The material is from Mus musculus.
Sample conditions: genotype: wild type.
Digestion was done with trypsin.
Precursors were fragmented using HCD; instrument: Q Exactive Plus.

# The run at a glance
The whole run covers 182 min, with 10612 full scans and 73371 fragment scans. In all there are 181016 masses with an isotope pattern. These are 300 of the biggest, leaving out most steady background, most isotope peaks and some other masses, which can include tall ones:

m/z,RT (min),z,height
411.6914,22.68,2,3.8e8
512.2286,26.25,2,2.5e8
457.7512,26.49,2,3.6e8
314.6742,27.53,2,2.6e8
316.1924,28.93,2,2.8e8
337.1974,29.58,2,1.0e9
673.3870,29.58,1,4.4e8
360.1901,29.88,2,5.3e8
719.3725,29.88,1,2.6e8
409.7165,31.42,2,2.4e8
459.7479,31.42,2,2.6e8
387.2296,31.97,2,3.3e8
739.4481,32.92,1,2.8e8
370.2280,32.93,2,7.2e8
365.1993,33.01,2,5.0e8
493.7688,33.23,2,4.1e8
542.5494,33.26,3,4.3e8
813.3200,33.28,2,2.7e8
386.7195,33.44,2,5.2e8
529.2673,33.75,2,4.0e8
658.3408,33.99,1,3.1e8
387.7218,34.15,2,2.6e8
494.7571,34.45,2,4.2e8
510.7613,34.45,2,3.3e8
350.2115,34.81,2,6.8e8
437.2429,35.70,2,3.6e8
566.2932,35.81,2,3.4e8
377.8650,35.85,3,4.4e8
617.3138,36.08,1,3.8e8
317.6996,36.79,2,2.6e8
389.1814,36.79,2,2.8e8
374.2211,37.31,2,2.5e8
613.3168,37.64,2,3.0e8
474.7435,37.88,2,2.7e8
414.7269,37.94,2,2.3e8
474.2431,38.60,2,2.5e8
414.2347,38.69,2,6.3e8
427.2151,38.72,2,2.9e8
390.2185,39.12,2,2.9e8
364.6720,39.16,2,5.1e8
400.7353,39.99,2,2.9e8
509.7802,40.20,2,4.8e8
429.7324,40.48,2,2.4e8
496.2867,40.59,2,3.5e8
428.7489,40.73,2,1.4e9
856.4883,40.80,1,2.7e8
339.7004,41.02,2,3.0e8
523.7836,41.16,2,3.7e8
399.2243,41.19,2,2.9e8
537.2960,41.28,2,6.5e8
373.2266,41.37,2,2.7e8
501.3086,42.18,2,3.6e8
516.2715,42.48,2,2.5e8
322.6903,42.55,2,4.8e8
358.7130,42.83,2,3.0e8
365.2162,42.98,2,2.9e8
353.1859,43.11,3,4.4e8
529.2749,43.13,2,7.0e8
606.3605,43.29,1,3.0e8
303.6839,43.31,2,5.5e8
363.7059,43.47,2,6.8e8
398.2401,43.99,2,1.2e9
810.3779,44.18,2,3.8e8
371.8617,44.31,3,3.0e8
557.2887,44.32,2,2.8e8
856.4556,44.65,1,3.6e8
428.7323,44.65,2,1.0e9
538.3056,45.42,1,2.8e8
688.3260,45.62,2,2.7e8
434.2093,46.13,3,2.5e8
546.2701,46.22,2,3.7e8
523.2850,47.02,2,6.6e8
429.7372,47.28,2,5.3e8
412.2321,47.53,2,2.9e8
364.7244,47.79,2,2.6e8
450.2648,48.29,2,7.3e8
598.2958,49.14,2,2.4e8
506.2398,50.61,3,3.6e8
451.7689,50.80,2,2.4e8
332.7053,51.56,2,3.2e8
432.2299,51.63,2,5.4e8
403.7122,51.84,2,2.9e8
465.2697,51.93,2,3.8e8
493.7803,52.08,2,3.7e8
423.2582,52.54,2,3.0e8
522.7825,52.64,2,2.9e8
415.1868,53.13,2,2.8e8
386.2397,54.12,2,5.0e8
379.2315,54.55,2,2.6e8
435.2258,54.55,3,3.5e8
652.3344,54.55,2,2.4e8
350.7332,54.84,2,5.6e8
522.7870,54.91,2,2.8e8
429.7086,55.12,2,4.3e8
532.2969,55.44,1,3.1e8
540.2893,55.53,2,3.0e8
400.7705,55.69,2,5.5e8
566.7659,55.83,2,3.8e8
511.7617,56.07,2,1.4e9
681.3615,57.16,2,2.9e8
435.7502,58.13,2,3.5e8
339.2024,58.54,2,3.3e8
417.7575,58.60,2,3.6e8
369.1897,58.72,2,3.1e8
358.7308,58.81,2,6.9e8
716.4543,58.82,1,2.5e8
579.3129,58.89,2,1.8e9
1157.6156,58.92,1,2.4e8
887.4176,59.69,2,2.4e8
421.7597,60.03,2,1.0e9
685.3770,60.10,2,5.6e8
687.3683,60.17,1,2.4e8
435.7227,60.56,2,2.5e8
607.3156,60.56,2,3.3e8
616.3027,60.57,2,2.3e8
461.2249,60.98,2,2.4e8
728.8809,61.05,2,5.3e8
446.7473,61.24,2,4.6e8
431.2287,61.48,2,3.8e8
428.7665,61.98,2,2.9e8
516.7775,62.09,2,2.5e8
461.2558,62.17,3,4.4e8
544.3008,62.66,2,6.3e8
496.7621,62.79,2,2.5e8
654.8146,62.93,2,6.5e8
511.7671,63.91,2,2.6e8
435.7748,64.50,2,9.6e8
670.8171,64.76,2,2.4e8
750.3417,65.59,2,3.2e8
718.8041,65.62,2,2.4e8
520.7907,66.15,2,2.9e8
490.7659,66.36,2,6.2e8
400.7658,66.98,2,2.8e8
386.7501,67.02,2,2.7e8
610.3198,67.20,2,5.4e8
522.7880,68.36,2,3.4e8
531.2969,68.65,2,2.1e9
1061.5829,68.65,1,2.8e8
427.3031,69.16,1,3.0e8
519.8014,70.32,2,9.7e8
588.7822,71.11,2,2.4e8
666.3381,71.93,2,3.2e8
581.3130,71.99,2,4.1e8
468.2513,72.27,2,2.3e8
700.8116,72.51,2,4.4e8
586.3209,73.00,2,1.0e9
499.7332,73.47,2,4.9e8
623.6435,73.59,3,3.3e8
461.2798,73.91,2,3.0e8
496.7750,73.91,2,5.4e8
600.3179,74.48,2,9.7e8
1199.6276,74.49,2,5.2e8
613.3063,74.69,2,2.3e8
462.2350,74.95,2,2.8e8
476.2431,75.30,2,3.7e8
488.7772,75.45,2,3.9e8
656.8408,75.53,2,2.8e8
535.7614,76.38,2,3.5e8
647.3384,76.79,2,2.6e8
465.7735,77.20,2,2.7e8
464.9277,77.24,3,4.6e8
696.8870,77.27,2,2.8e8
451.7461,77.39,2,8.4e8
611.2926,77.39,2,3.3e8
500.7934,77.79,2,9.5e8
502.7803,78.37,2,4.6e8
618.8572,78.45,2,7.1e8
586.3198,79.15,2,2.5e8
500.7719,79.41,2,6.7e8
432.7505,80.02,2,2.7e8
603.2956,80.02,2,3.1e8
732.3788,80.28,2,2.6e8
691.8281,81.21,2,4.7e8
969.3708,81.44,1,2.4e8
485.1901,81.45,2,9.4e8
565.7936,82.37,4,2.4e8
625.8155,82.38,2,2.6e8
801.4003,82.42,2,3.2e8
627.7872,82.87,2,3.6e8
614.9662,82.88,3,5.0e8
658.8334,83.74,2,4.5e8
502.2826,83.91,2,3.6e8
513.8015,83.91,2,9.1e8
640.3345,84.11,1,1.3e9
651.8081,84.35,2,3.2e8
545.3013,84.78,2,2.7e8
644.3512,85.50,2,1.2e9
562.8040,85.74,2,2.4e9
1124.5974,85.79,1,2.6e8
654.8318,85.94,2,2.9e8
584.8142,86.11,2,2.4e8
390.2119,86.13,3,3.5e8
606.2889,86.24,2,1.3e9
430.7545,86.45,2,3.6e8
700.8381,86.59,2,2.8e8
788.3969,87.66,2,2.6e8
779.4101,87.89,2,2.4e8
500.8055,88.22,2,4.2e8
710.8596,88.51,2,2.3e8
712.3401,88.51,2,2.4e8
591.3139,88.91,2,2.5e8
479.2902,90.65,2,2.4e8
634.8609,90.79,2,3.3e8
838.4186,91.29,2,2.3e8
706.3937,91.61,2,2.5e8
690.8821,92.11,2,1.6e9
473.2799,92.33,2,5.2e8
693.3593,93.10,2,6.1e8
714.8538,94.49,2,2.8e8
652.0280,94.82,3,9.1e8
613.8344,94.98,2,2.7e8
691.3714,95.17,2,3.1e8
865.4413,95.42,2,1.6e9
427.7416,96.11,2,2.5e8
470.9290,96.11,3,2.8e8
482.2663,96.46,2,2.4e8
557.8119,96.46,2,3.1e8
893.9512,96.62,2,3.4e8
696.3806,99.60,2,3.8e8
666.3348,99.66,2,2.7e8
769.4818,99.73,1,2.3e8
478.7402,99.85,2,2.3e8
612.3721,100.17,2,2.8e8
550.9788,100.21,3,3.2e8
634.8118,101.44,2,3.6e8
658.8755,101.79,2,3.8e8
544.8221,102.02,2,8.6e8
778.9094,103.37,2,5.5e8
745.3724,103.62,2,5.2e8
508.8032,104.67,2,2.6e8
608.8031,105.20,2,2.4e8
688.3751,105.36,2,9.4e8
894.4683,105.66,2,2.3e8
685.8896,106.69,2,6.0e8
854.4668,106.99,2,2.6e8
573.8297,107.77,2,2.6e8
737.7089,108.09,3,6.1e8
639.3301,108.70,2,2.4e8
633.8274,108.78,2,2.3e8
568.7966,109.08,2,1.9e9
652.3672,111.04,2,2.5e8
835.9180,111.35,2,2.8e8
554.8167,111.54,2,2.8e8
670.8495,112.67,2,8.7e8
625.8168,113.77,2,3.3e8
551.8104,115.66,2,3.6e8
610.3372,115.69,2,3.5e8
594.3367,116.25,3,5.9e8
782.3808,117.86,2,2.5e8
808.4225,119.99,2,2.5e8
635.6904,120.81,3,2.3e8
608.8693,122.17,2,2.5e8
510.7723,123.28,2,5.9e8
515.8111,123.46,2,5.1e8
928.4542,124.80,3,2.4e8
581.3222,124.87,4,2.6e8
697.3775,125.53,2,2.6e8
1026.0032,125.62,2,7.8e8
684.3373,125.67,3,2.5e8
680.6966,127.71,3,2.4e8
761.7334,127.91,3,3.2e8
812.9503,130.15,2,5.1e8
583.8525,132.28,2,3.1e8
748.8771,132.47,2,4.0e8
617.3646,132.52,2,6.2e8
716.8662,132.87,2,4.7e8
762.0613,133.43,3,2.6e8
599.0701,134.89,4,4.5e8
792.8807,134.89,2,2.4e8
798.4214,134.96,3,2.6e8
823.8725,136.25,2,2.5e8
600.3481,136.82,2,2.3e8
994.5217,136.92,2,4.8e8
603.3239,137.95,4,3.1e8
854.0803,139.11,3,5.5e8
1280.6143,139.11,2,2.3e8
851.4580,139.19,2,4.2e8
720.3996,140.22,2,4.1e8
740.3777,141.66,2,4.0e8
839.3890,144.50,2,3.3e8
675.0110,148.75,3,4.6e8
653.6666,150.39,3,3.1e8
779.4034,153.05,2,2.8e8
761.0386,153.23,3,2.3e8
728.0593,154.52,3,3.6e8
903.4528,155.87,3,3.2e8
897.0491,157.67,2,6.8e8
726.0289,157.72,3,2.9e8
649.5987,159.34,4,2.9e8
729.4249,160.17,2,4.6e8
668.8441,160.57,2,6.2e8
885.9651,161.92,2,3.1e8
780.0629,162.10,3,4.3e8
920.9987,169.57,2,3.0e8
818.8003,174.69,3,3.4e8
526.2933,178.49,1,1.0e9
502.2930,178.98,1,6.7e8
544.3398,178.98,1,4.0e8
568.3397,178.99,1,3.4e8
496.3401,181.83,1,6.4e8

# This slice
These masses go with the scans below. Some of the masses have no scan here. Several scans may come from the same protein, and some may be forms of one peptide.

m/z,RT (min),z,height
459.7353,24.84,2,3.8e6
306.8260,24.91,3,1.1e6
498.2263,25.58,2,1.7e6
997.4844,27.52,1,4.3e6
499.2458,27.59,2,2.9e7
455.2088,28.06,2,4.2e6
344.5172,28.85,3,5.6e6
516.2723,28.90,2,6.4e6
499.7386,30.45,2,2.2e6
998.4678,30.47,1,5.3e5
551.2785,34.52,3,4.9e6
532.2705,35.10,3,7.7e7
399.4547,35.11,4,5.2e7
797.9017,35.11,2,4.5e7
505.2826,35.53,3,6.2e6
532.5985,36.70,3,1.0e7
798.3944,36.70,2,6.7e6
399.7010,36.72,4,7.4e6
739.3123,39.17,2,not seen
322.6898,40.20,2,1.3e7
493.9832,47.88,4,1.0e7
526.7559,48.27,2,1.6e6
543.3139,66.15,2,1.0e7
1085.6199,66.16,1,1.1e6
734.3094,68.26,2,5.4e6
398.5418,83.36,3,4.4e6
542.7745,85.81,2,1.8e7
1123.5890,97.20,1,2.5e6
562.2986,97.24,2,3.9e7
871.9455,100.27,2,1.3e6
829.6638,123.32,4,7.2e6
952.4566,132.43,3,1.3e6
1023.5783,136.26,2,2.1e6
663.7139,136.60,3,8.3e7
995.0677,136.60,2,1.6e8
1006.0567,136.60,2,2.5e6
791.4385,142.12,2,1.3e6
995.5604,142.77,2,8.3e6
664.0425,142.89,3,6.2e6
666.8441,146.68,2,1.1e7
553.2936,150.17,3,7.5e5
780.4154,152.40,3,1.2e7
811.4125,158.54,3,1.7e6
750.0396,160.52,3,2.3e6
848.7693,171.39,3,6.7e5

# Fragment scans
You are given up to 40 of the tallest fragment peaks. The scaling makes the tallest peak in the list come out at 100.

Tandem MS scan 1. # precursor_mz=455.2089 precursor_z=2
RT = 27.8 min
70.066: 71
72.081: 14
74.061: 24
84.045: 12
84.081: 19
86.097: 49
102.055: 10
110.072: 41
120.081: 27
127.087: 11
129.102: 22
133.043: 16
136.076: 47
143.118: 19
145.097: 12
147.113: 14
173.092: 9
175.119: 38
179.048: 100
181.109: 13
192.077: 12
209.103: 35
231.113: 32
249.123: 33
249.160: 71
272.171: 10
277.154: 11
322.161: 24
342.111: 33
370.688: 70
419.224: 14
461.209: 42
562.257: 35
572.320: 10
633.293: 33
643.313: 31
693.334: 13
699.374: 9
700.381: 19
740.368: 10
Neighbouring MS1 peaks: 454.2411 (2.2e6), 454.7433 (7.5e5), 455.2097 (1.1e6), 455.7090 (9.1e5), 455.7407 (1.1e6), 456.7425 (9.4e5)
Assignments: Imm-L/I (86.10), y1 (175.12), a1 (74.06), Imm-C(cam) (133.04), y6 (693.33)
What it could be:
1. TDSAC[Carbamidomethyl]SLR, likely
2. TGM[Oxidation]GGATGNK, long shot
Another sequence also explains some of the peaks.
Protein: Nesprin-1 (Syne1, Q6ZWR6), if the peptide is right

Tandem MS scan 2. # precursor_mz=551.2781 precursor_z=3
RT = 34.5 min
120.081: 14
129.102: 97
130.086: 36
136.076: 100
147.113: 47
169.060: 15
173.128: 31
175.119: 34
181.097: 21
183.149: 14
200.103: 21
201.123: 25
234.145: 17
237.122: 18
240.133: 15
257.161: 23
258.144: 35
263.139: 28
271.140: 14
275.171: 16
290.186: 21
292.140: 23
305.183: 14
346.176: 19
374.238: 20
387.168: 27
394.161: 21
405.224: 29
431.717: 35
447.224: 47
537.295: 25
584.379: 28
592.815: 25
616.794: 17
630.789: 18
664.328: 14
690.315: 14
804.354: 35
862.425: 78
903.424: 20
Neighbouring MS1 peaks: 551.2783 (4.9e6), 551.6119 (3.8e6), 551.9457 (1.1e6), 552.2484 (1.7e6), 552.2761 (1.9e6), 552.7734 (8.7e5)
Assignments: Imm-Y (136.08), y1-H2O (129.10), y1 (147.11), y1-NH3 (130.09), y2-NH3 (258.14), y5 (584.38), b7++ (387.17), y9++ (537.30), y10-NH3++ (592.82), y2-H2O (257.16), y3 (374.24), b11-H2O++ (630.79), y2 (275.17), b2-H2O (169.06)
What it could be:
1. EGTYQGHH[Carbamidomethyl]TPIVQK, long shot
2. EGTYQGH[Carbamidomethyl]HTPIVQK, long shot
The peaks do not settle the modification site.
Protein: Cytochrome c oxidase subunit 3 (mt-Co3, P00416), if the peptide is right

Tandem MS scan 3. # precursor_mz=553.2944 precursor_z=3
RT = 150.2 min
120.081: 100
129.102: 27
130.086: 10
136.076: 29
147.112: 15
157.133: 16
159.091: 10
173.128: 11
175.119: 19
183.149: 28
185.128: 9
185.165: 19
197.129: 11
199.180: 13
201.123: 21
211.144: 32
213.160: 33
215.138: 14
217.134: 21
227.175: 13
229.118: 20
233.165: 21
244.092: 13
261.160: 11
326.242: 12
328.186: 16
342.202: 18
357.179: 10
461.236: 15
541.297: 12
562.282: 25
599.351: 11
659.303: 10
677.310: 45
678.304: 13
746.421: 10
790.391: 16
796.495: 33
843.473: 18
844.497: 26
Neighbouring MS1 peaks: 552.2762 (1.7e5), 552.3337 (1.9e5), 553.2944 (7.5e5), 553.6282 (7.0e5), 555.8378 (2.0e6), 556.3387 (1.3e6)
Assignments: y6 (677.31), y1-H2O (129.10), y5 (562.28), int DLL (342.20), a2 (157.13), y7 (790.39), int DLV (328.19), y4 (461.24), y1 (147.11), b5 (541.30), int LQD (357.18), y1-NH3 (130.09), y6-H2O (659.30), b2 (185.13)
What it could be:
1. ALQDLVDLLDTGQEK, near certain
Protein: Nesprin-1 (Syne1, Q6ZWR6)

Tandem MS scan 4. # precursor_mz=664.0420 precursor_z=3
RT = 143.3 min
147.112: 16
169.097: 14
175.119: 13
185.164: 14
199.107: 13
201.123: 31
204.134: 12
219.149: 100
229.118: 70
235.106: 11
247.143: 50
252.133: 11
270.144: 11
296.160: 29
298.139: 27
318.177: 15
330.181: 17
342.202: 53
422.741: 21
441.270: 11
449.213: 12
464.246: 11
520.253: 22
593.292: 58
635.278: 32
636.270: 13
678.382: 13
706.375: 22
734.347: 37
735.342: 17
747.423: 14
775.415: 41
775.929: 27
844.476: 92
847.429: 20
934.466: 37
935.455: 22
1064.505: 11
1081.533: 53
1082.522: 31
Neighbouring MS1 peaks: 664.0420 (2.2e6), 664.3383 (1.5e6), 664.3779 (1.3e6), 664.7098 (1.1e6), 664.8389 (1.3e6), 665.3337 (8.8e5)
Assignments: y8 (844.48), b2 (229.12), int PPTPAE (593.29), b3 (342.20), a2 (201.12), int PPT (296.16), int PAE (298.14), y8++ (422.74), y1 (147.11), y7 (747.42), int TPA-H2O (252.13), int TPA (270.14), b4 (441.27), int PPTPA (464.25)
What it could be:
1. VELVPPTPAEIPTAIQ[Deamidated]SVK, very likely
Protein: ATP synthase F(0) complex subunit g, mitochondrial (Atp5mg, Q9CPQ8)

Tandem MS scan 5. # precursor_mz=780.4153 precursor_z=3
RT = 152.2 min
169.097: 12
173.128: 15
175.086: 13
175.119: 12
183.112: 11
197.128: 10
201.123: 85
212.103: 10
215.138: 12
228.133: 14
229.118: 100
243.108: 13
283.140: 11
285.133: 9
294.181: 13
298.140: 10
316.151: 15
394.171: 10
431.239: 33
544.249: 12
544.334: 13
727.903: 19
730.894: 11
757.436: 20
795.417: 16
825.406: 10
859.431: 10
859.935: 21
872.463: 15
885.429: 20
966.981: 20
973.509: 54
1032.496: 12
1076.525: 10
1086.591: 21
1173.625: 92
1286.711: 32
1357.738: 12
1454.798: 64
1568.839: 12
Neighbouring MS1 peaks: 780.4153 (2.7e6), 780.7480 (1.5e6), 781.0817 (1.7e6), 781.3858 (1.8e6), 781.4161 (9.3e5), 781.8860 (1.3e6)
Assignments: b2 (229.12), y10 (1173.63), a2 (201.12), y13 (1454.80), y8 (973.51), y3 (431.24), y11 (1286.71), y9 (1086.59), b8 (885.43), y6 (757.44), y13++ (727.90), int LSD (316.15), y7 (872.46), int VQ (228.13), int QN (243.11), y2 (294.18), y12 (1357.74), int PA (169.10), y14 (1568.84), int IT (215.14), int NPA (283.14), int NP (212.10), int LSD-H2O (298.14), int IT-H2O (197.13), int HF (285.13)
What it could be:
1. VELSDVQNPAISITDNVLHFK, near certain
Protein: Very-long-chain (3R)-3-hydroxyacyl-CoA dehydratase 3 (Hacd3, Q8K2C9)

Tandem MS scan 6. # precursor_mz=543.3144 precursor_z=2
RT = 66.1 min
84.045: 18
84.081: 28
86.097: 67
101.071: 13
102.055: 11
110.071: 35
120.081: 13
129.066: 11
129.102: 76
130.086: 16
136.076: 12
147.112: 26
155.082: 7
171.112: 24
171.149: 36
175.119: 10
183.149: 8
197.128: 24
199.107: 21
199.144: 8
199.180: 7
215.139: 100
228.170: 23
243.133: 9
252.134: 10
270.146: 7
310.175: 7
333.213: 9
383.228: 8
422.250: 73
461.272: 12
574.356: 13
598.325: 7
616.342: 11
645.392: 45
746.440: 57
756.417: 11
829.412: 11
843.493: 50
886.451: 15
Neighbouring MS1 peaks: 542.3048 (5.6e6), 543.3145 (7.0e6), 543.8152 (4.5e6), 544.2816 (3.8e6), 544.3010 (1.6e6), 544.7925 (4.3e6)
Assignments: a2 (215.14), y1-H2O (129.10), y8++ (422.25), Imm-L/I (86.10), y7 (746.44), y8 (843.49), y6 (645.39), Imm-K-NH3 (84.08), y1 (147.11), int PT-CO (171.11), y2-H2O (228.17), int PT (199.11), Imm-E-H2O (84.05), y1-NH3 (130.09), y5 (574.36), Imm-Q (101.07), y4 (461.27), a1 (102.06), int PTA-H2O (252.13), b2 (243.13), y3 (333.21), int IPTA (383.23), int PTA (270.15)
What it could be:
1. EIPTAIQSVK, near certain
Protein: ATP synthase F(0) complex subunit g, mitochondrial (Atp5mg, Q9CPQ8)

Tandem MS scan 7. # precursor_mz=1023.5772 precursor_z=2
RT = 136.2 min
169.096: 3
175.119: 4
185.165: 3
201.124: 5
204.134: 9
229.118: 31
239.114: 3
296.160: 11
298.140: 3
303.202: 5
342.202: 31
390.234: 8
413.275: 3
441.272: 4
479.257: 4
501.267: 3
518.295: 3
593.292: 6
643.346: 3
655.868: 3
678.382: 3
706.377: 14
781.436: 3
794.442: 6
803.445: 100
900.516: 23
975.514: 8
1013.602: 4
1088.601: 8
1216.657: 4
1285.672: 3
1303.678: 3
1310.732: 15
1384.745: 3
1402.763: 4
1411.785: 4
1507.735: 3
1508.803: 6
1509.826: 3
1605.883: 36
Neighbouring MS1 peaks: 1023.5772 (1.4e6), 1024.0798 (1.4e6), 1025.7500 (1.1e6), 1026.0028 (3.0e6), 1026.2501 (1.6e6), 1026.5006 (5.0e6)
Assignments: no assignments
What it could be: no reliable match

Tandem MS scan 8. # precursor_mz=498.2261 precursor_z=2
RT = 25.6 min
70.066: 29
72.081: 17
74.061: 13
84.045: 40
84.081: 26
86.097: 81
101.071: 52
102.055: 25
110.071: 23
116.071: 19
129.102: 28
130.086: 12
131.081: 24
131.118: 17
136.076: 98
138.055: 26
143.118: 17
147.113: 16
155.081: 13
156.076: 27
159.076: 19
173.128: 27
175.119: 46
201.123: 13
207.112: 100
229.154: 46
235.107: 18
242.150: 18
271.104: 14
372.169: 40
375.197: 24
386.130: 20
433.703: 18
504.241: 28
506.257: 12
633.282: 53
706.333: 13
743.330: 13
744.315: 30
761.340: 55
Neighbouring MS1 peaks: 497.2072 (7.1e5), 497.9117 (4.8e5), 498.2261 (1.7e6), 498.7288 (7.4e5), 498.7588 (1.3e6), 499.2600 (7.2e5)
Assignments: a2 (207.11), Imm-Y (136.08), y6 (761.34), y5 (633.28), Imm-Q (101.07), y1 (175.12), y6-H2O++ (372.17), Imm-E-H2O (84.05), y6-NH3 (744.32), y4 (504.24), Imm-E (102.06), y3 (375.20), b2 (235.11), y6-H2O (743.33)
What it could be:
1. AYQEEAER, near certain
Protein: Homer protein homolog 1 (Homer1, Q9Z2Y3)

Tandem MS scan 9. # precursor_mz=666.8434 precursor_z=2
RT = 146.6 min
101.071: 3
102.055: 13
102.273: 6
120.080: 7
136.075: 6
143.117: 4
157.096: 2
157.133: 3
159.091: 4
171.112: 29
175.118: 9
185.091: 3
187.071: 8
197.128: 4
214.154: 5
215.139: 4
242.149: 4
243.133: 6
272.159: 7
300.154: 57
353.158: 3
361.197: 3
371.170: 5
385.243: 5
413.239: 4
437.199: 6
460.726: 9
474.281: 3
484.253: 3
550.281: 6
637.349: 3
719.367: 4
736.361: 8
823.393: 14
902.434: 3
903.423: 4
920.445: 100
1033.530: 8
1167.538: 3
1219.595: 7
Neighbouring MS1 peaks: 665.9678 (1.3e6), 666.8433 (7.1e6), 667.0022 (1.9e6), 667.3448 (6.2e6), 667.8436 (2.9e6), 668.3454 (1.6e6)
Assignments: y7 (920.45), b3 (300.15), b2 (171.11), y6 (823.39), Imm-E (102.06), y7++ (460.73), y1 (175.12), int GE (187.07), y5 (736.36), y8 (1033.53), a3 (272.16), y10 (1219.60), int EL (243.13), y4 (550.28), y3 (437.20), a4 (385.24), int PSW (371.17), a2 (143.12), Imm-W (159.09), int EL-CO (215.14), y7-NH3 (903.42), b4 (413.24), int LPSW (484.25), y7-H2O (902.43), int PS (185.09), int PSW-H2O (353.16), int PS-CO (157.10)
What it could be:
1. LGELPSWIMMR, near certain
Protein: ATP synthase F(0) complex subunit f, mitochondrial (Atp5mf, P56135)

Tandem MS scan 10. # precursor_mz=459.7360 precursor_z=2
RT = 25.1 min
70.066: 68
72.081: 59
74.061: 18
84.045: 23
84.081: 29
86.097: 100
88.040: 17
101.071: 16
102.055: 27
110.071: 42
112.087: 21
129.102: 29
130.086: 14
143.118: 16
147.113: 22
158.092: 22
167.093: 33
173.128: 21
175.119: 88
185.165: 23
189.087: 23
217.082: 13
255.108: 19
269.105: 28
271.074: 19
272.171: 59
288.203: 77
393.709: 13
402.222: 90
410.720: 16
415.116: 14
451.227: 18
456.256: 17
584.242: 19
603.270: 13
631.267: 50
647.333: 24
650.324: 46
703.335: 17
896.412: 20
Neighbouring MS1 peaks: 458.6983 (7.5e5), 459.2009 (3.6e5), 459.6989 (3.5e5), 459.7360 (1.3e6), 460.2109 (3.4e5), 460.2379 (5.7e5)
Assignments: Imm-L/I (86.10), y1 (175.12), y2 (288.20), b6 (631.27), Imm-K-NH3 (84.08), Imm-E (102.06), Imm-E-H2O (84.05), y1-NH3 (158.09), Imm-R-NH3 (112.09), p-NH3++ (451.23), y6 (703.34), Imm-D (88.04), y4-H2O (456.26), a6 (603.27)
What it could be:
1. SKNDGEIR, very likely
Protein: RalBP1-associated Eps domain-containing protein 2 (Reps2, Q80XA6)

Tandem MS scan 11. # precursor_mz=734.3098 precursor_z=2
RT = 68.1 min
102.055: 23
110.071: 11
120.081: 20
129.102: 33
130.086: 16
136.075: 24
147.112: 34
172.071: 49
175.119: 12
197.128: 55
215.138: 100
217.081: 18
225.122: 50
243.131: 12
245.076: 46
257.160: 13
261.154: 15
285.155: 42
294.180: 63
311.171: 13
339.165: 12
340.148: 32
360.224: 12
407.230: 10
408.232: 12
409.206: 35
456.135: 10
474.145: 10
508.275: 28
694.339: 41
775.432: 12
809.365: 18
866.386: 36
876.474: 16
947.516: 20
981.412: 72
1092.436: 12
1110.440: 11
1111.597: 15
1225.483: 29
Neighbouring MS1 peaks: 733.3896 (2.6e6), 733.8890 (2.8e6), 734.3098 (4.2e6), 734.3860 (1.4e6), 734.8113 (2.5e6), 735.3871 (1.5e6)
Assignments: a2 (215.14), y9 (981.41), y2 (294.18), b2-H2O (225.12), int DE (245.08), y6 (694.34), y8 (866.39), y3 (409.21), y1 (147.11), y1-H2O (129.10), b3-H2O (340.15), y11 (1225.48), y4 (508.28), a1 (102.06), Imm-F (120.08), y7 (809.37), int DE-CO (217.08), y1-NH3 (130.09), y10-H2O (1092.44), b2 (243.13)
What it could be:
1. ELDEN[Deamidated]GDGEVDFK, near certain
Protein: Protein S100 (S100a1, Q91V77)

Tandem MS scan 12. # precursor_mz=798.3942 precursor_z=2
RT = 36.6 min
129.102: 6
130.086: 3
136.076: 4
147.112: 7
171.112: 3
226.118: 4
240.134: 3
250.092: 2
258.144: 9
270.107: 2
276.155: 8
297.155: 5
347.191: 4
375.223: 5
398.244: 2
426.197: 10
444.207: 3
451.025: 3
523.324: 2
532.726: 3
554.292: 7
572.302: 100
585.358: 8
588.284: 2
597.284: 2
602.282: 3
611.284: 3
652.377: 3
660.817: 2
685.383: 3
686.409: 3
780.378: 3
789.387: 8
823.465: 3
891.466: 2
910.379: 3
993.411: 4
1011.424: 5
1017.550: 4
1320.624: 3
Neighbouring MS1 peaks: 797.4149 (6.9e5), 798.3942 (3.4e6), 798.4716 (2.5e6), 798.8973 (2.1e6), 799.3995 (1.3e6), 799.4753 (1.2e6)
Assignments: y2-H2O (258.14), p-H2O++ (789.39), y2 (276.16), y5 (585.36), y1 (147.11), y1-H2O (129.10), y3 (375.22), b9 (1011.42), y9 (1017.55), Imm-Y (136.08), b9-H2O (993.41), y7 (823.47), b11-H2O++ (602.28), y1-NH3 (130.09), b8 (910.38), y6 (686.41), b12 (1320.62), b11++ (611.28), b12++ (660.82), b3-H2O (270.11)
What it could be:
1. EGTYQGHHTPIVQ[Deamidated]K, near certain
Protein: Cytochrome c oxidase subunit 3 (mt-Co3, P00416)

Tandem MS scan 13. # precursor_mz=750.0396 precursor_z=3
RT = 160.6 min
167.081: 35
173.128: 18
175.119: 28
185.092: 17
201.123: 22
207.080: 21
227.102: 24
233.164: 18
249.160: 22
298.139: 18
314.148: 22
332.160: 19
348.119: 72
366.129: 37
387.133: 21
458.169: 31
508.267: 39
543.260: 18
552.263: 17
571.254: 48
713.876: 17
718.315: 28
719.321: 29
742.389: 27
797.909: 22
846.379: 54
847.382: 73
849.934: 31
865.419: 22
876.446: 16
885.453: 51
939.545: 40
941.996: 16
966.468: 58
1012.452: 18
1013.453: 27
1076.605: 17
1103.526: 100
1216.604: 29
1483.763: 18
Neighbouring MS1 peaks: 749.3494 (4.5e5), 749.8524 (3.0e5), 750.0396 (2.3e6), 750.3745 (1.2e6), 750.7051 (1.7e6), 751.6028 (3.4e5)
Assignments: y8 (1103.53), b3-H2O (348.12), y7 (966.47), y15++ (885.45), y3 (508.27), b3 (366.13), y14++ (849.93), y9 (1216.60), y1 (175.12), y12++ (742.39), y13-NH3++ (797.91), y6 (865.42), y8-H2O++ (543.26), y12 (1483.76), y11++ (713.88), y8++ (552.26), y16++ (942.00), y15-H2O++ (876.45)
What it could be:
1. DSYIASQGPLLHTIEDFWR, near certain
Protein: Receptor-type tyrosine-protein phosphatase alpha (Ptpra, P18052)

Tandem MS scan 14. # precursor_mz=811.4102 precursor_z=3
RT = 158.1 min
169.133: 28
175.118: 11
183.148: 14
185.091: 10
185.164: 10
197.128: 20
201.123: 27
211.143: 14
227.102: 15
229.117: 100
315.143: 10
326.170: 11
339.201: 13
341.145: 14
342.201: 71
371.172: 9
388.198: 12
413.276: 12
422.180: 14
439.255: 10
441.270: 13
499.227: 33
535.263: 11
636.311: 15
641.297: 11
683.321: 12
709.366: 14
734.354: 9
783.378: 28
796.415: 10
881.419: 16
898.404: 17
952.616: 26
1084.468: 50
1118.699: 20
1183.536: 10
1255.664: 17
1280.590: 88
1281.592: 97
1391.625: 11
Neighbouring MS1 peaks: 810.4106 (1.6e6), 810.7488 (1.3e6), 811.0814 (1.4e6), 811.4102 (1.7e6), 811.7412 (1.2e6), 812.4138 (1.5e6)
Assignments: no assignments
What it could be: no confident match

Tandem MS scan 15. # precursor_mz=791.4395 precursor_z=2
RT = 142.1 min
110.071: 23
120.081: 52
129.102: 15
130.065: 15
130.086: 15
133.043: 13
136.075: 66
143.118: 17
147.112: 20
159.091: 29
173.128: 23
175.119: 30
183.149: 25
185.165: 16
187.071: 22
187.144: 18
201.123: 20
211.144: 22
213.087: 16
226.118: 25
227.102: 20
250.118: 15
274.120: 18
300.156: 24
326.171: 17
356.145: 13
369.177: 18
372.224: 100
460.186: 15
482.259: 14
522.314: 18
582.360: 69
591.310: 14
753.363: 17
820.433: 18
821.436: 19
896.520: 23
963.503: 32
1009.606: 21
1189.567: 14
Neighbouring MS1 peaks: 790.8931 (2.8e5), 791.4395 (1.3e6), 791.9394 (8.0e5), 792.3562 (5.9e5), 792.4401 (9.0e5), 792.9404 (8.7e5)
Assignments: y3 (372.22), y5 (582.36), b3 (300.16), y8 (896.52), b2 (187.07), y9 (1009.61), y1 (147.11), y1-NH3 (130.09), y1-H2O (129.10), b4 (460.19), Imm-C(cam) (133.04)
What it could be:
1. DALC[Carbamidomethyl]LINSIPLPQK, near certain
Protein: Intermembrane lipid transfer protein VPS13C (Vps13c, Q8BX70)

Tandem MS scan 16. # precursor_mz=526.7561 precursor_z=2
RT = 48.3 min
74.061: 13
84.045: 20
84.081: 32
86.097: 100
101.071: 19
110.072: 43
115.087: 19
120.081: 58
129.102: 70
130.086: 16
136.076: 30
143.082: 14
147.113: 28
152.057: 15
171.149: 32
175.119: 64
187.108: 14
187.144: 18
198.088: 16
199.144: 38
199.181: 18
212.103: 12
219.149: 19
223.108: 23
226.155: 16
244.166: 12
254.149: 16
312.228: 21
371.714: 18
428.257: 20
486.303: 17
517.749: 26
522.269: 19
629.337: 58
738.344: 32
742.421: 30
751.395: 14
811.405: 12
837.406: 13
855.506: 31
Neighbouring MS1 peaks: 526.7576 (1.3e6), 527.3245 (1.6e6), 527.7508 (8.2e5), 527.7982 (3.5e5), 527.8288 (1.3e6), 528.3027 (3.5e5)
Assignments: y1 (175.12), Imm-F (120.08), y6 (738.34), p-H2O++ (517.75), Imm-E-H2O (84.05), a1 (101.07), y4 (522.27), b2-H2O (198.09), y7 (837.41)
What it could be:
1. QSVSEFAER, near certain
Protein: Nesprin-1 (Syne1, Q6ZWR6)

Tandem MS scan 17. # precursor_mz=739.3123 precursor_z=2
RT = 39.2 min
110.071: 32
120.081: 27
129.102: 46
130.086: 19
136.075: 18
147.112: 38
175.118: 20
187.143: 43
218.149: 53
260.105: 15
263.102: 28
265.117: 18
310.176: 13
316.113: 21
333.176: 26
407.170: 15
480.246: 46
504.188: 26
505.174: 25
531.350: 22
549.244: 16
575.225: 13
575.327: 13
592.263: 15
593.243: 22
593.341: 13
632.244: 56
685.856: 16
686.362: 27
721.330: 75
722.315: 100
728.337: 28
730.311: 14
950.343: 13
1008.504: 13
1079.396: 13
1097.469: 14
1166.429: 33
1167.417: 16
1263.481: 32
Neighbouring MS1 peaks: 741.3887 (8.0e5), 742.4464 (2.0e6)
Assignments: y11++ (632.24), y1-H2O (129.10), a2 (187.14), y1 (147.11), y10 (1166.43), y11 (1263.48), int EEG (316.11), y1-NH3 (130.09), p-H2O++ (730.31), y9 (1079.40)
What it could be:
1. TLPSEDEEGEEDK, very likely
Protein: Nesprin-1 (Syne1, Q6ZWR6)

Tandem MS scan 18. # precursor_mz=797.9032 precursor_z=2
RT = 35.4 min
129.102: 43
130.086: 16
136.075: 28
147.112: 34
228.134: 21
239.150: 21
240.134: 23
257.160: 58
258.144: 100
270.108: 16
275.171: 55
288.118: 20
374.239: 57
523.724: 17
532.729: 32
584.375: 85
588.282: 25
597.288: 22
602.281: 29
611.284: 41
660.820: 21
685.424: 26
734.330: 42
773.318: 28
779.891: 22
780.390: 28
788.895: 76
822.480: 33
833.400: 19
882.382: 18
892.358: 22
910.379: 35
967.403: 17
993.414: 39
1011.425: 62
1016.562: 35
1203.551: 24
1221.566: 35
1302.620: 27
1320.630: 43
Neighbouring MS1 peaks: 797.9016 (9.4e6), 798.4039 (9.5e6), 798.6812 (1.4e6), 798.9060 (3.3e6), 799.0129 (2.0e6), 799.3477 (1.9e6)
Relative to scan 12, this peptide measures about 0.98 Da lighter. Shared peaks include scan 12's b8, b9, b11++, b12, b12++ and y1. Moved by the same mass: scan 12's y2 to 275.17, y3 to 374.24, y5 to 584.38, y6 to 685.42, y7 to 822.48.
Assignments: y2-NH3 (258.14), y5 (584.38), p-H2O++ (788.90), b9 (1011.43), y2-H2O (257.16), y3 (374.24), y2 (275.17), y1-H2O (129.10), b12 (1320.63), b11++ (611.28), b9-H2O (993.41), b8 (910.38), y9 (1016.56), b11 (1221.57), y1 (147.11), y7 (822.48), b11-H2O++ (602.28), b7 (773.32), Imm-Y (136.08), b12-H2O (1302.62), y6 (685.42), b11-H2O (1203.55), b12++ (660.82), int VQ (228.13), b3 (288.12), a8 (882.38), y1-NH3 (130.09), b3-H2O (270.11)
What it could be:
1. EGTYQGHHTPIVQK, near certain
Protein: Cytochrome c oxidase subunit 3 (mt-Co3, P00416)

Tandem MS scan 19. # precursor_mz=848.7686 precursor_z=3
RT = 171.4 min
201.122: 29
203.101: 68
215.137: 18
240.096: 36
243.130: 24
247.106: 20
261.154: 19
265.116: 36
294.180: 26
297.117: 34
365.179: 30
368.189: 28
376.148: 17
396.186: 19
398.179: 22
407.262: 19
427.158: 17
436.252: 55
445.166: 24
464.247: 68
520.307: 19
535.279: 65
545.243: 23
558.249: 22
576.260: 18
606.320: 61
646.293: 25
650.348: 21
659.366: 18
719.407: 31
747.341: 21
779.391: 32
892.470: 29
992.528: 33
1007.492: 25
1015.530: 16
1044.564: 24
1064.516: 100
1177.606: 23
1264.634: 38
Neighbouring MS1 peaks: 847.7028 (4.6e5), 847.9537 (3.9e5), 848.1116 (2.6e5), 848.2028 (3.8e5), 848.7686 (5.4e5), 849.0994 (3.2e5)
Assignments: y9 (1064.52), y11 (1264.63), a2 (265.12), y6 (779.39), y7 (892.47), y8 (1007.49), y10 (1177.61), y5 (650.35), y3 (407.26), b5-H2O (576.26), b3-H2O (376.15)
What it could be:
1. EYTSLIELTTQSLGDLEDQFLK picked at isotope +1, very likely
Protein: Nesprin-1 (Syne1, Q6ZWR6)

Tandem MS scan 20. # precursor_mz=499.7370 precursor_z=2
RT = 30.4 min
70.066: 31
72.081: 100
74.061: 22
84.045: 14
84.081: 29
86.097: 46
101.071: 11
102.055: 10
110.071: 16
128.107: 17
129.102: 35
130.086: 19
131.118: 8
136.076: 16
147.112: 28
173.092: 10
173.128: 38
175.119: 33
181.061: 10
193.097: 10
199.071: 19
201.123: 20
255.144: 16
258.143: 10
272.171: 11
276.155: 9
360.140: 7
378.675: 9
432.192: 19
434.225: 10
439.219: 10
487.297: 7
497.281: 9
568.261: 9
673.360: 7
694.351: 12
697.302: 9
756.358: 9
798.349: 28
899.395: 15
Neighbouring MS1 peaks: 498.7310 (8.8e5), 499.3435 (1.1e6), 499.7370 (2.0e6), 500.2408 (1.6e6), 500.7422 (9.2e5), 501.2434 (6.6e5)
Assignments: Imm-V (72.08), a2 (173.13), y1-H2O (129.10), Imm-K-NH3 (84.08), y6 (798.35), y1 (147.11), Imm-T (74.06), b2 (201.12), y1-NH3 (130.09), Imm-Y (136.08), y7 (899.40), Imm-E-H2O (84.05), y2-H2O (258.14), y3 (439.22), Imm-E (102.06), y4 (568.26), y2 (276.16), y5 (697.30), int TEE (360.14)
What it could be:
1. VTTEEYQ[Deamidated]K, near certain
Protein: MICOS complex subunit Mic19 (Chchd3, Q9CRB9)

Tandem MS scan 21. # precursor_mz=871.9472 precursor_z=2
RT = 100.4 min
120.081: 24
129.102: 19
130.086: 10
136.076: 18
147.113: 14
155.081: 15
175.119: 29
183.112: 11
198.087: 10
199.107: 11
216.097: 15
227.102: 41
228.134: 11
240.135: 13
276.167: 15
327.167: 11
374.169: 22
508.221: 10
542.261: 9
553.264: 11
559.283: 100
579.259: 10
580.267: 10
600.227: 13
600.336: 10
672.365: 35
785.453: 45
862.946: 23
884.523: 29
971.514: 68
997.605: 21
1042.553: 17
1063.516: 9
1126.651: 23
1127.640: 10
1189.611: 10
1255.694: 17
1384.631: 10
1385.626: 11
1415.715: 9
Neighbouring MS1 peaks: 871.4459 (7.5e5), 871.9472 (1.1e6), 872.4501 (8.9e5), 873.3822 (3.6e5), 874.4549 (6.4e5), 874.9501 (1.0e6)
Assignments: y5 (559.28), y7 (785.45), y6 (672.37), y8 (884.52), y1 (175.12), p-H2O++ (862.95), y10 (1126.65), y9 (997.61), y11 (1255.69), int PG (155.08), b2 (216.10), y2 (276.17), b6-NH3 (600.23), b2-H2O (198.09), y5-NH3 (542.26)
What it could be:
1. QSGSQEELVLLPGETR, near certain
Protein: Intermembrane lipid transfer protein VPS13C (Vps13c, Q8BX70)

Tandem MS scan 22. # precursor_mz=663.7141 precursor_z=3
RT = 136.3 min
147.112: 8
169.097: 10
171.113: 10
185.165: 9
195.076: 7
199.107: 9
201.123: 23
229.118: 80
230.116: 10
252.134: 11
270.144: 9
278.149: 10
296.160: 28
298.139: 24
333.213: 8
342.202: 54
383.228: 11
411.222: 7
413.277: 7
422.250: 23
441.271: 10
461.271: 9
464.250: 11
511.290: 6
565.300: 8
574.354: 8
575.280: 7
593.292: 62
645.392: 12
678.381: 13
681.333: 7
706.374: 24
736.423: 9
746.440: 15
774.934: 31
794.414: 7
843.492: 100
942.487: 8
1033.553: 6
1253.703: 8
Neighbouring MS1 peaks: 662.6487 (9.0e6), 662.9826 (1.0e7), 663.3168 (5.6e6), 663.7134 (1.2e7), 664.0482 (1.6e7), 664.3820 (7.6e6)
Compared with scan 4, this peptide measures about 0.98 Da lighter. Recurring here: scan 4's b2, b3, b4 and y1. Moved by the same mass, divided by the ion's charge: scan 4's y7 to 746.44, y8 to 843.49, y8++ to 422.25.
Assignments: y8 (843.49), b2 (229.12), int PPTPAE (593.29), b3 (342.20), y15++ (774.93), int PPT (296.16), int PAE (298.14), a2 (201.12), y8++ (422.25), y7 (746.44), y6 (645.39), int TPA-H2O (252.13), int PPTPA (464.25), int IPTA (383.23), int PA (169.10), int PT-CO (171.11), int PPT-H2O (278.15), b4 (441.27), y4 (461.27), int TPA (270.14), int PT (199.11), b7 (736.42), y12 (1253.70), y5 (574.35), y3 (333.21), y1 (147.11), a4 (413.28), int PAEI (411.22), int PTAIQ (511.29), b10 (1033.55)
What it could be:
1. VELVPPTPAEIPTAIQSVK, near certain
Protein: ATP synthase F(0) complex subunit g, mitochondrial (Atp5mg, Q9CPQ8)

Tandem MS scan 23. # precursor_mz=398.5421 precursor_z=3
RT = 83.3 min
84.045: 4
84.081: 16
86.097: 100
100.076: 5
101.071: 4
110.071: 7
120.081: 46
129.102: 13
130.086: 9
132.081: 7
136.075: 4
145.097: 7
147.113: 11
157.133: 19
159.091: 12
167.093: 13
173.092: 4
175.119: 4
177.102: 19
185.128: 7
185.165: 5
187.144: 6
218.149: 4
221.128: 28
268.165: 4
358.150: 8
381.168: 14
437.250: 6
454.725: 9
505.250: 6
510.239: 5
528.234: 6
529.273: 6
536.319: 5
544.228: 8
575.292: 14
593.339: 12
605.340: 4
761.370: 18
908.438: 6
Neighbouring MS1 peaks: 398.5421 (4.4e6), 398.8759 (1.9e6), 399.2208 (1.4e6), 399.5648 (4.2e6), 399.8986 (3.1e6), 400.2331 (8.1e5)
Assignments: Imm-L/I (86.10), Imm-F (120.08), a2 (157.13), y5 (761.37), Imm-K-NH3 (84.08), y4 (575.29), int WH[Carbamidomethyl] (381.17), y1-H2O (129.10), Imm-W (159.09), y1 (147.11), y1-NH3 (130.09), y6++ (454.73), int H[Carbamidomethyl]Y (358.15), int WH[Carbamidomethyl]Y (544.23), b2 (185.13), int AT-CO (145.10), Imm-H (110.07), y7++ (505.25), y6 (908.44), int FWH[Carbamidomethyl] (528.23), Imm-Y (136.08), b3-H2O (268.17), int AT (173.09), y2 (218.15)
What it could be:
1. LATFWH[Carbamidomethyl]YAK, likely
Protein: ATP synthase F(0) complex subunit g, mitochondrial (Atp5mg, Q9CPQ8), if the peptide is right

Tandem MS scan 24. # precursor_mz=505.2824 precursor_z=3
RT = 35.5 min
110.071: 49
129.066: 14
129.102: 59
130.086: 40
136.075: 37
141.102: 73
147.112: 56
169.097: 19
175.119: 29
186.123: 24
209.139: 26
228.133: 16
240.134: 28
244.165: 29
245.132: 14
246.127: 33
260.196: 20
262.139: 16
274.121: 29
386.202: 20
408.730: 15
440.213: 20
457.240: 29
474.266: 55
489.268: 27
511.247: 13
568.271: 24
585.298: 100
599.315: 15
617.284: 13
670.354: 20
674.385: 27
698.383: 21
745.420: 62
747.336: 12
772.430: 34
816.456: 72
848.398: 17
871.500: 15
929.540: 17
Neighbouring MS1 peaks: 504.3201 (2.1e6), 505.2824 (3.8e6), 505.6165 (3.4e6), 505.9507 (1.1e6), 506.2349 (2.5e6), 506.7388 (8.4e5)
Assignments: y5 (585.30), b6 (816.46), y1-H2O (129.10), y1 (147.11), Imm-H (110.07), y1-NH3 (130.09), y5-NH3 (568.27), y6 (698.38), b7 (929.54), y2 (262.14), b6++ (408.73)
What it could be:
1. KMWTRLIVHSDK, very likely
Protein: Olfactory receptor (Or4c15b, Q7TQZ9)

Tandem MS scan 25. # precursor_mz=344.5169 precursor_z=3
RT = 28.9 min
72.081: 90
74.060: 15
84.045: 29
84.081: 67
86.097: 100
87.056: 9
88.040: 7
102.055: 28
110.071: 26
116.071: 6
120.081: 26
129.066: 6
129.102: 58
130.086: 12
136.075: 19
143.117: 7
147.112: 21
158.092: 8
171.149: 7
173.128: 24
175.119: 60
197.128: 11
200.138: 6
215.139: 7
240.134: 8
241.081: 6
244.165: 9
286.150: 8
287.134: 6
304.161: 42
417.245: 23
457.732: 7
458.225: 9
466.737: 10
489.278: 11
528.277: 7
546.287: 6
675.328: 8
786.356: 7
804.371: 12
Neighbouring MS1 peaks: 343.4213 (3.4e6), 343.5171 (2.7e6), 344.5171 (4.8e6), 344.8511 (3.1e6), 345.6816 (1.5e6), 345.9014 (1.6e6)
Assignments: Imm-L/I (86.10), Imm-V (72.08), Imm-K-NH3 (84.08), y1 (175.12), y2 (304.16), Imm-E-H2O (84.05), Imm-E (102.06), y3 (417.25), y6 (804.37), y7++ (466.74), y7-NH3++ (458.23), y2-H2O (286.15), y1-NH3 (158.09), y5 (675.33), y6-H2O (786.36), y4-H2O (528.28), y7-H2O++ (457.73), y4 (546.29), y2-NH3 (287.13)
What it could be:
1. VKEEEIER, near certain
Protein: Homer protein homolog 1 (Homer1, Q9Z2Y3)

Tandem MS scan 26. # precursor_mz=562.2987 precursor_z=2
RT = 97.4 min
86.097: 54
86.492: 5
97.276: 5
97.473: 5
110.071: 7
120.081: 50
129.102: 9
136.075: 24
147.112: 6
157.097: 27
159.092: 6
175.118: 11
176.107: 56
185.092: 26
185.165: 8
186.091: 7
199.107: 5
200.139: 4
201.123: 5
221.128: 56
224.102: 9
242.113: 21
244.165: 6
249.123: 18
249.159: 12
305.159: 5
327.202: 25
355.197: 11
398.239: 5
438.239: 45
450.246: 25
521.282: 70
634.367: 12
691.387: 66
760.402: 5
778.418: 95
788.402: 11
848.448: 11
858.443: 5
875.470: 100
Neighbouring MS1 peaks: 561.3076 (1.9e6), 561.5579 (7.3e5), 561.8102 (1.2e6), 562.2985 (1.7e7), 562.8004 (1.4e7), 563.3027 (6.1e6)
Assignments: y9 (875.47), y8 (778.42), y5 (521.28), y7 (691.39), a2 (221.13), Imm-L/I (86.10), Imm-F (120.08), y9++ (438.24), int PS-CO (157.10), int PS (185.09), y4 (450.25), int PSG (242.11), b2 (249.12), y6 (634.37), int PSGI (355.20), y1 (175.12), int PSG-H2O (224.10), y9-NH3 (858.44), y2-NH3 (305.16), y8-H2O (760.40), int TP (199.11)
What it could be:
1. FTPSGIAGAFR, near certain
Protein: ATP synthase F(0) complex subunit f, mitochondrial (Atp5mf, P56135)

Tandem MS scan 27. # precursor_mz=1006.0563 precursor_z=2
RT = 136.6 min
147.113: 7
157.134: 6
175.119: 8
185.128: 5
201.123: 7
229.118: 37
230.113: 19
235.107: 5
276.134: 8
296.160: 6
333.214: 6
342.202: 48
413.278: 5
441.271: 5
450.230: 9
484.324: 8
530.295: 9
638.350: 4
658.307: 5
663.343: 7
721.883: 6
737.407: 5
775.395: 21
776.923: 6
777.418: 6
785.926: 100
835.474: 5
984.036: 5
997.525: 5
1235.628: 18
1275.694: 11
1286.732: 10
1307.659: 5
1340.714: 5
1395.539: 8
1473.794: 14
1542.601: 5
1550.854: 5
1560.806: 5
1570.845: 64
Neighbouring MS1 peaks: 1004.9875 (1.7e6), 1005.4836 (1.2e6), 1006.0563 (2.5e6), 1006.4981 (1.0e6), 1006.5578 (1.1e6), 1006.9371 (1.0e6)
Assignments: y15++ (785.93), y15 (1570.85), b3 (342.20), b2 (229.12), y14 (1473.79), y12 (1275.69), a2 (201.12), y1 (147.11), y15-NH3++ (777.42), y3 (333.21), int PPT (296.16), int AI-CO (157.13), y15-H2O++ (776.92), int AI (185.13), a4 (413.28), b15 (1550.85), b4 (441.27), y14++ (737.41), y12++ (638.35)
What it could be:
1. VELVPPTPAEIPTAIQSVK with a sodium ion in place of a proton (+21.982 Da); the site is not settled, toss-up
Protein: ATP synthase F(0) complex subunit g, mitochondrial (Atp5mg, Q9CPQ8), if the peptide is right

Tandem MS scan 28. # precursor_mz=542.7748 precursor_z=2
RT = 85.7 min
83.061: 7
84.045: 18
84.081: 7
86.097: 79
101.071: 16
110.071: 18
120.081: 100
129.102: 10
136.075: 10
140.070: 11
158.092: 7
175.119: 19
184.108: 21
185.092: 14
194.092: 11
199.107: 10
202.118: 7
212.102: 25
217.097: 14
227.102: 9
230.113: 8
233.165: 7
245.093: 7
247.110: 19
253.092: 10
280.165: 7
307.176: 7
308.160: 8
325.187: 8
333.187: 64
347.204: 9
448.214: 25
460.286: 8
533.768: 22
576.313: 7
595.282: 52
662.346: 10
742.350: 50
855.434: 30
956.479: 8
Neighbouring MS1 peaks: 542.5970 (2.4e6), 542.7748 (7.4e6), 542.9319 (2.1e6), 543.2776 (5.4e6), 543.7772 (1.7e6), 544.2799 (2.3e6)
Assignments: Imm-F (120.08), Imm-L/I (86.10), y3 (333.19), y5 (595.28), y6 (742.35), y7 (855.43), y4 (448.21), b2-H2O (212.10), p-H2O++ (533.77), y1 (175.12), Imm-Q-NH3 (84.05), a1 (101.07), b3-H2O (325.19), b2 (230.11), y8 (956.48), y1-NH3 (158.09), a2 (202.12)
What it could be:
1. QTLFFN[Deamidated]GTR, near certain
Protein: Cell adhesion molecule 4 (Cadm4, Q8R464)

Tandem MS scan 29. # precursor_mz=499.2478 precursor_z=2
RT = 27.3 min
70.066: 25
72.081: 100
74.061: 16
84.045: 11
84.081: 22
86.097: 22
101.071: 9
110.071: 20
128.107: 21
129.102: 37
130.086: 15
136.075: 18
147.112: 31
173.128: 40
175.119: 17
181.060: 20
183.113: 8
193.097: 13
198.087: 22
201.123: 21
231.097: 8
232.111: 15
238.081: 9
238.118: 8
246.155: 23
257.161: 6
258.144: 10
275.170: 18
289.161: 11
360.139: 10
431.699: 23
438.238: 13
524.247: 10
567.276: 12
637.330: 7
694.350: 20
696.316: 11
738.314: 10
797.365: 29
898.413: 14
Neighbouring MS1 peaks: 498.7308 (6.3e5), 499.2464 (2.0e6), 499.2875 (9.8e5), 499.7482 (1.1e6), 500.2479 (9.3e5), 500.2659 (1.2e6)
Against scan 20, this peptide measures about 0.98 Da lighter. The peaks in common include scan 20's b2 and y1. Shifted by that mass: scan 20's y2 to 275.17, y3 to 438.24, y4 to 567.28, y5 to 696.32, y6 to 797.37.
Assignments: Imm-V (72.08), a2 (173.13), y1-H2O (129.10), y1 (147.11), y6 (797.37), Imm-K-NH3 (84.08), b2 (201.12), Imm-Y (136.08), y2 (275.17), Imm-T (74.06), y1-NH3 (130.09), y7 (898.41), y3 (438.24), y4 (567.28), y5 (696.32), Imm-E-H2O (84.05), y2-NH3 (258.14), int TEE (360.14), Imm-Q (101.07), b2-H2O (183.11), int TE (231.10), y2-H2O (257.16)
What it could be:
1. VTTEEYQK, near certain
Protein: MICOS complex subunit Mic19 (Chchd3, Q9CRB9)

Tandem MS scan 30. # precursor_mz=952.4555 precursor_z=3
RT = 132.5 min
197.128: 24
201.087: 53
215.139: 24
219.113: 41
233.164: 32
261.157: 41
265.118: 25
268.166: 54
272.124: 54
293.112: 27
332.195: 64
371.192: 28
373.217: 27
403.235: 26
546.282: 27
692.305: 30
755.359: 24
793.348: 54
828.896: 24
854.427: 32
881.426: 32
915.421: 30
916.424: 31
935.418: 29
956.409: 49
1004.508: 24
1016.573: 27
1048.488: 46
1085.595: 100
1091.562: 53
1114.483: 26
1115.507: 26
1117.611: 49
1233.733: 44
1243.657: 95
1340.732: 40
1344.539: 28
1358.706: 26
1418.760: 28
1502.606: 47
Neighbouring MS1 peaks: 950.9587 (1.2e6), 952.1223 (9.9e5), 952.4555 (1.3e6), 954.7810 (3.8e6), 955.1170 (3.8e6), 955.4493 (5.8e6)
Assignments: y3 (332.20), y7 (793.35), int LPG (268.17), b3 (272.12), b2 (201.09), y8 (956.41), y14 (1502.61), y2 (261.16), b9-H2O (854.43), y6 (692.31), b4 (371.19), y12 (1344.54), y10 (1114.48), y4 (403.24)
What it could be:
1. AEAVGETLTLPGLVSADN[Deamidated]GTYTC[Carbamidomethyl]EAANK picked at isotope +2, very likely
Protein: Cell adhesion molecule 4 (Cadm4, Q8R464)

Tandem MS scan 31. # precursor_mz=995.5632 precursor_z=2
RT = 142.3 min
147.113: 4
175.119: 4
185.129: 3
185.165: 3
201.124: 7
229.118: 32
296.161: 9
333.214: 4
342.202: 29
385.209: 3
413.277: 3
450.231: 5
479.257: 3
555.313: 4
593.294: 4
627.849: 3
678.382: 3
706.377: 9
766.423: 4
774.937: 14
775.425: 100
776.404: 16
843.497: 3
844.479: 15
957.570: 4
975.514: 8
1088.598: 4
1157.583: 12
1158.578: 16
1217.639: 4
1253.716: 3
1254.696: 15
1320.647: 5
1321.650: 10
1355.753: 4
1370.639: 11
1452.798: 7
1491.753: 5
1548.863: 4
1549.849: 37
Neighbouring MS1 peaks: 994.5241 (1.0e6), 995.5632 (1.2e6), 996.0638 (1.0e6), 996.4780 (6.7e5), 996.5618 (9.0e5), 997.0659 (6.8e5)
The same neutral mass as scan 4, at another charge. Shared peaks include scan 4's b2, b3, y1 and y8.
Assignments: y15++ (775.43), y15 (1549.85), b2 (229.12), b3 (342.20), y12 (1254.70), y8 (844.48), int PPT (296.16), a2 (201.12), y14 (1452.80), y1 (147.11), int PPTPAE (593.29), y3 (333.21), y9 (957.57), y13 (1355.75), y15-H2O++ (766.42), y12++ (627.85), y13++ (678.38), int AI (185.13)
What it could be:
1. VELVPPTPAEIPTAIQ[Deamidated]SVK, very likely
Protein: ATP synthase F(0) complex subunit g, mitochondrial (Atp5mg, Q9CPQ8)

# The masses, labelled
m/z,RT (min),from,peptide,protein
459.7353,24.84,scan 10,SKNDGEIR,Reps2
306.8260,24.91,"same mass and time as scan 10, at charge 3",SKNDGEIR,Reps2
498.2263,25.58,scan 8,AYQEEAER,Homer1
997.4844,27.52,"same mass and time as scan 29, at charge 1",VTTEEYQK,Chchd3
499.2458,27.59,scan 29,VTTEEYQK,Chchd3
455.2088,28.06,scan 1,TDSAC[Carbamidomethyl]SLR (uncertain),"Syne1, if the peptide is right"
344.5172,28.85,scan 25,VKEEEIER,Homer1
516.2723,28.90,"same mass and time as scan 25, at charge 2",VKEEEIER,Homer1
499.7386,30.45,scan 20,VTTEEYQ[Deamidated]K,Chchd3
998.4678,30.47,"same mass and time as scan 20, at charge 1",VTTEEYQ[Deamidated]K,Chchd3
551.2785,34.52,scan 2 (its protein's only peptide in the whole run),EGTYQGHH[Carbamidomethyl]TPIVQK (only a guess),"mt-Co3, if the peptide is right (rests on one peptide)"
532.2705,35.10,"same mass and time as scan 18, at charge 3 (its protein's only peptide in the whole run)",EGTYQGHHTPIVQK,mt-Co3 (rests on one peptide)
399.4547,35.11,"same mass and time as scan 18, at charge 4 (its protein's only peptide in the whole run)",EGTYQGHHTPIVQK,mt-Co3 (rests on one peptide)
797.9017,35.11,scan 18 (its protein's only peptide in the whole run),EGTYQGHHTPIVQK,mt-Co3 (rests on one peptide)
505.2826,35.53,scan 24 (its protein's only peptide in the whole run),KMWTRLIVHSDK,Or4c15b (rests on one peptide)
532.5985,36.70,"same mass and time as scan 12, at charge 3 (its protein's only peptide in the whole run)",EGTYQGHHTPIVQ[Deamidated]K,mt-Co3 (rests on one peptide)
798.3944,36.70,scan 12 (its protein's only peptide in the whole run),EGTYQGHHTPIVQ[Deamidated]K,mt-Co3 (rests on one peptide)
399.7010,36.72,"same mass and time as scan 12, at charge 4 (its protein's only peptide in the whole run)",EGTYQGHHTPIVQ[Deamidated]K,mt-Co3 (rests on one peptide)
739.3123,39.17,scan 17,TLPSEDEEGEEDK,Syne1
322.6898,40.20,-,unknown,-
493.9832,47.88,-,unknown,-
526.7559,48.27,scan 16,QSVSEFAER,Syne1
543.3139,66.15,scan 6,EIPTAIQSVK,Atp5mg
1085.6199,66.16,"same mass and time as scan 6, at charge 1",EIPTAIQSVK,Atp5mg
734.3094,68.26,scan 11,ELDEN[Deamidated]GDGEVDFK,S100a1
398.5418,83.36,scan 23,LATFWH[Carbamidomethyl]YAK (uncertain),"Atp5mg, if the peptide is right"
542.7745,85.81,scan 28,QTLFFN[Deamidated]GTR,Cadm4
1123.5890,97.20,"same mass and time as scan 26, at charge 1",FTPSGIAGAFR,Atp5mf
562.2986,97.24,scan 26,FTPSGIAGAFR,Atp5mf
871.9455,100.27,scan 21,QSGSQEELVLLPGETR,Vps13c
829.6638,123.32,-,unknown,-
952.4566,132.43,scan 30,AEAVGETLTLPGLVSADN[Deamidated]GTYTC[Carbamidomethyl]EAANK picked at isotope +2,Cadm4
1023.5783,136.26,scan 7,unknown,-
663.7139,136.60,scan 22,VELVPPTPAEIPTAIQSVK,Atp5mg
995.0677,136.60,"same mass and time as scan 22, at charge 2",VELVPPTPAEIPTAIQSVK,Atp5mg
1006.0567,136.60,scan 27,"VELVPPTPAEIPTAIQSVK plus a sodium ion in place of a proton (+21.982 Da), site not determined (only a guess)","Atp5mg, if the peptide is right"
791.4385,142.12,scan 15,DALC[Carbamidomethyl]LINSIPLPQK,Vps13c
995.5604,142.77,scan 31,VELVPPTPAEIPTAIQ[Deamidated]SVK,Atp5mg
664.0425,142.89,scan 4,VELVPPTPAEIPTAIQ[Deamidated]SVK,Atp5mg
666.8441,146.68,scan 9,LGELPSWIMMR,Atp5mf
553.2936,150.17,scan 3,ALQDLVDLLDTGQEK,Syne1
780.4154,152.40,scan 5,VELSDVQNPAISITDNVLHFK,Hacd3
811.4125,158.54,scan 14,unknown,-
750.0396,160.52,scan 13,DSYIASQGPLLHTIEDFWR,Ptpra
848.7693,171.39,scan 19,EYTSLIELTTQSLGDLEDQFLK picked at isotope +1,Syne1

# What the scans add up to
- Scans 3, 16, 17 and 19: 4 peptides of Nesprin-1 (Syne1, Q6ZWR6). These scans cover residues 1564-1572, 4673-4694, 6597-6611 and 8305-8317 of its 8799 residues. Scan 1 may belong here too.
- Scans 4, 6, 22 and 31: 2 peptides of ATP synthase F(0) complex subunit g, mitochondrial (Atp5mg, Q9CPQ8). These scans cover residues 36-54 of its 103 residues. Scans 23 and 27 may belong here too.
- Scans 8 and 25: 2 peptides of Homer protein homolog 1 (Homer1, Q9Z2Y3). These scans cover residues 229-236 and 274-281 of its 366 residues.
- Scans 9 and 26: 2 peptides of ATP synthase F(0) complex subunit f, mitochondrial (Atp5mf, P56135). These scans cover residues 17-27 and 29-39 of its 88 residues.
- Scans 15 and 21: 2 peptides of Intermembrane lipid transfer protein VPS13C (Vps13c, Q8BX70). These scans cover residues 823-836 and 2987-3002 of its 3748 residues.
- Scans 28 and 30: 2 peptides of Cell adhesion molecule 4 (Cadm4, Q8R464). These scans cover residues 62-70 and 269-296 of its 388 residues.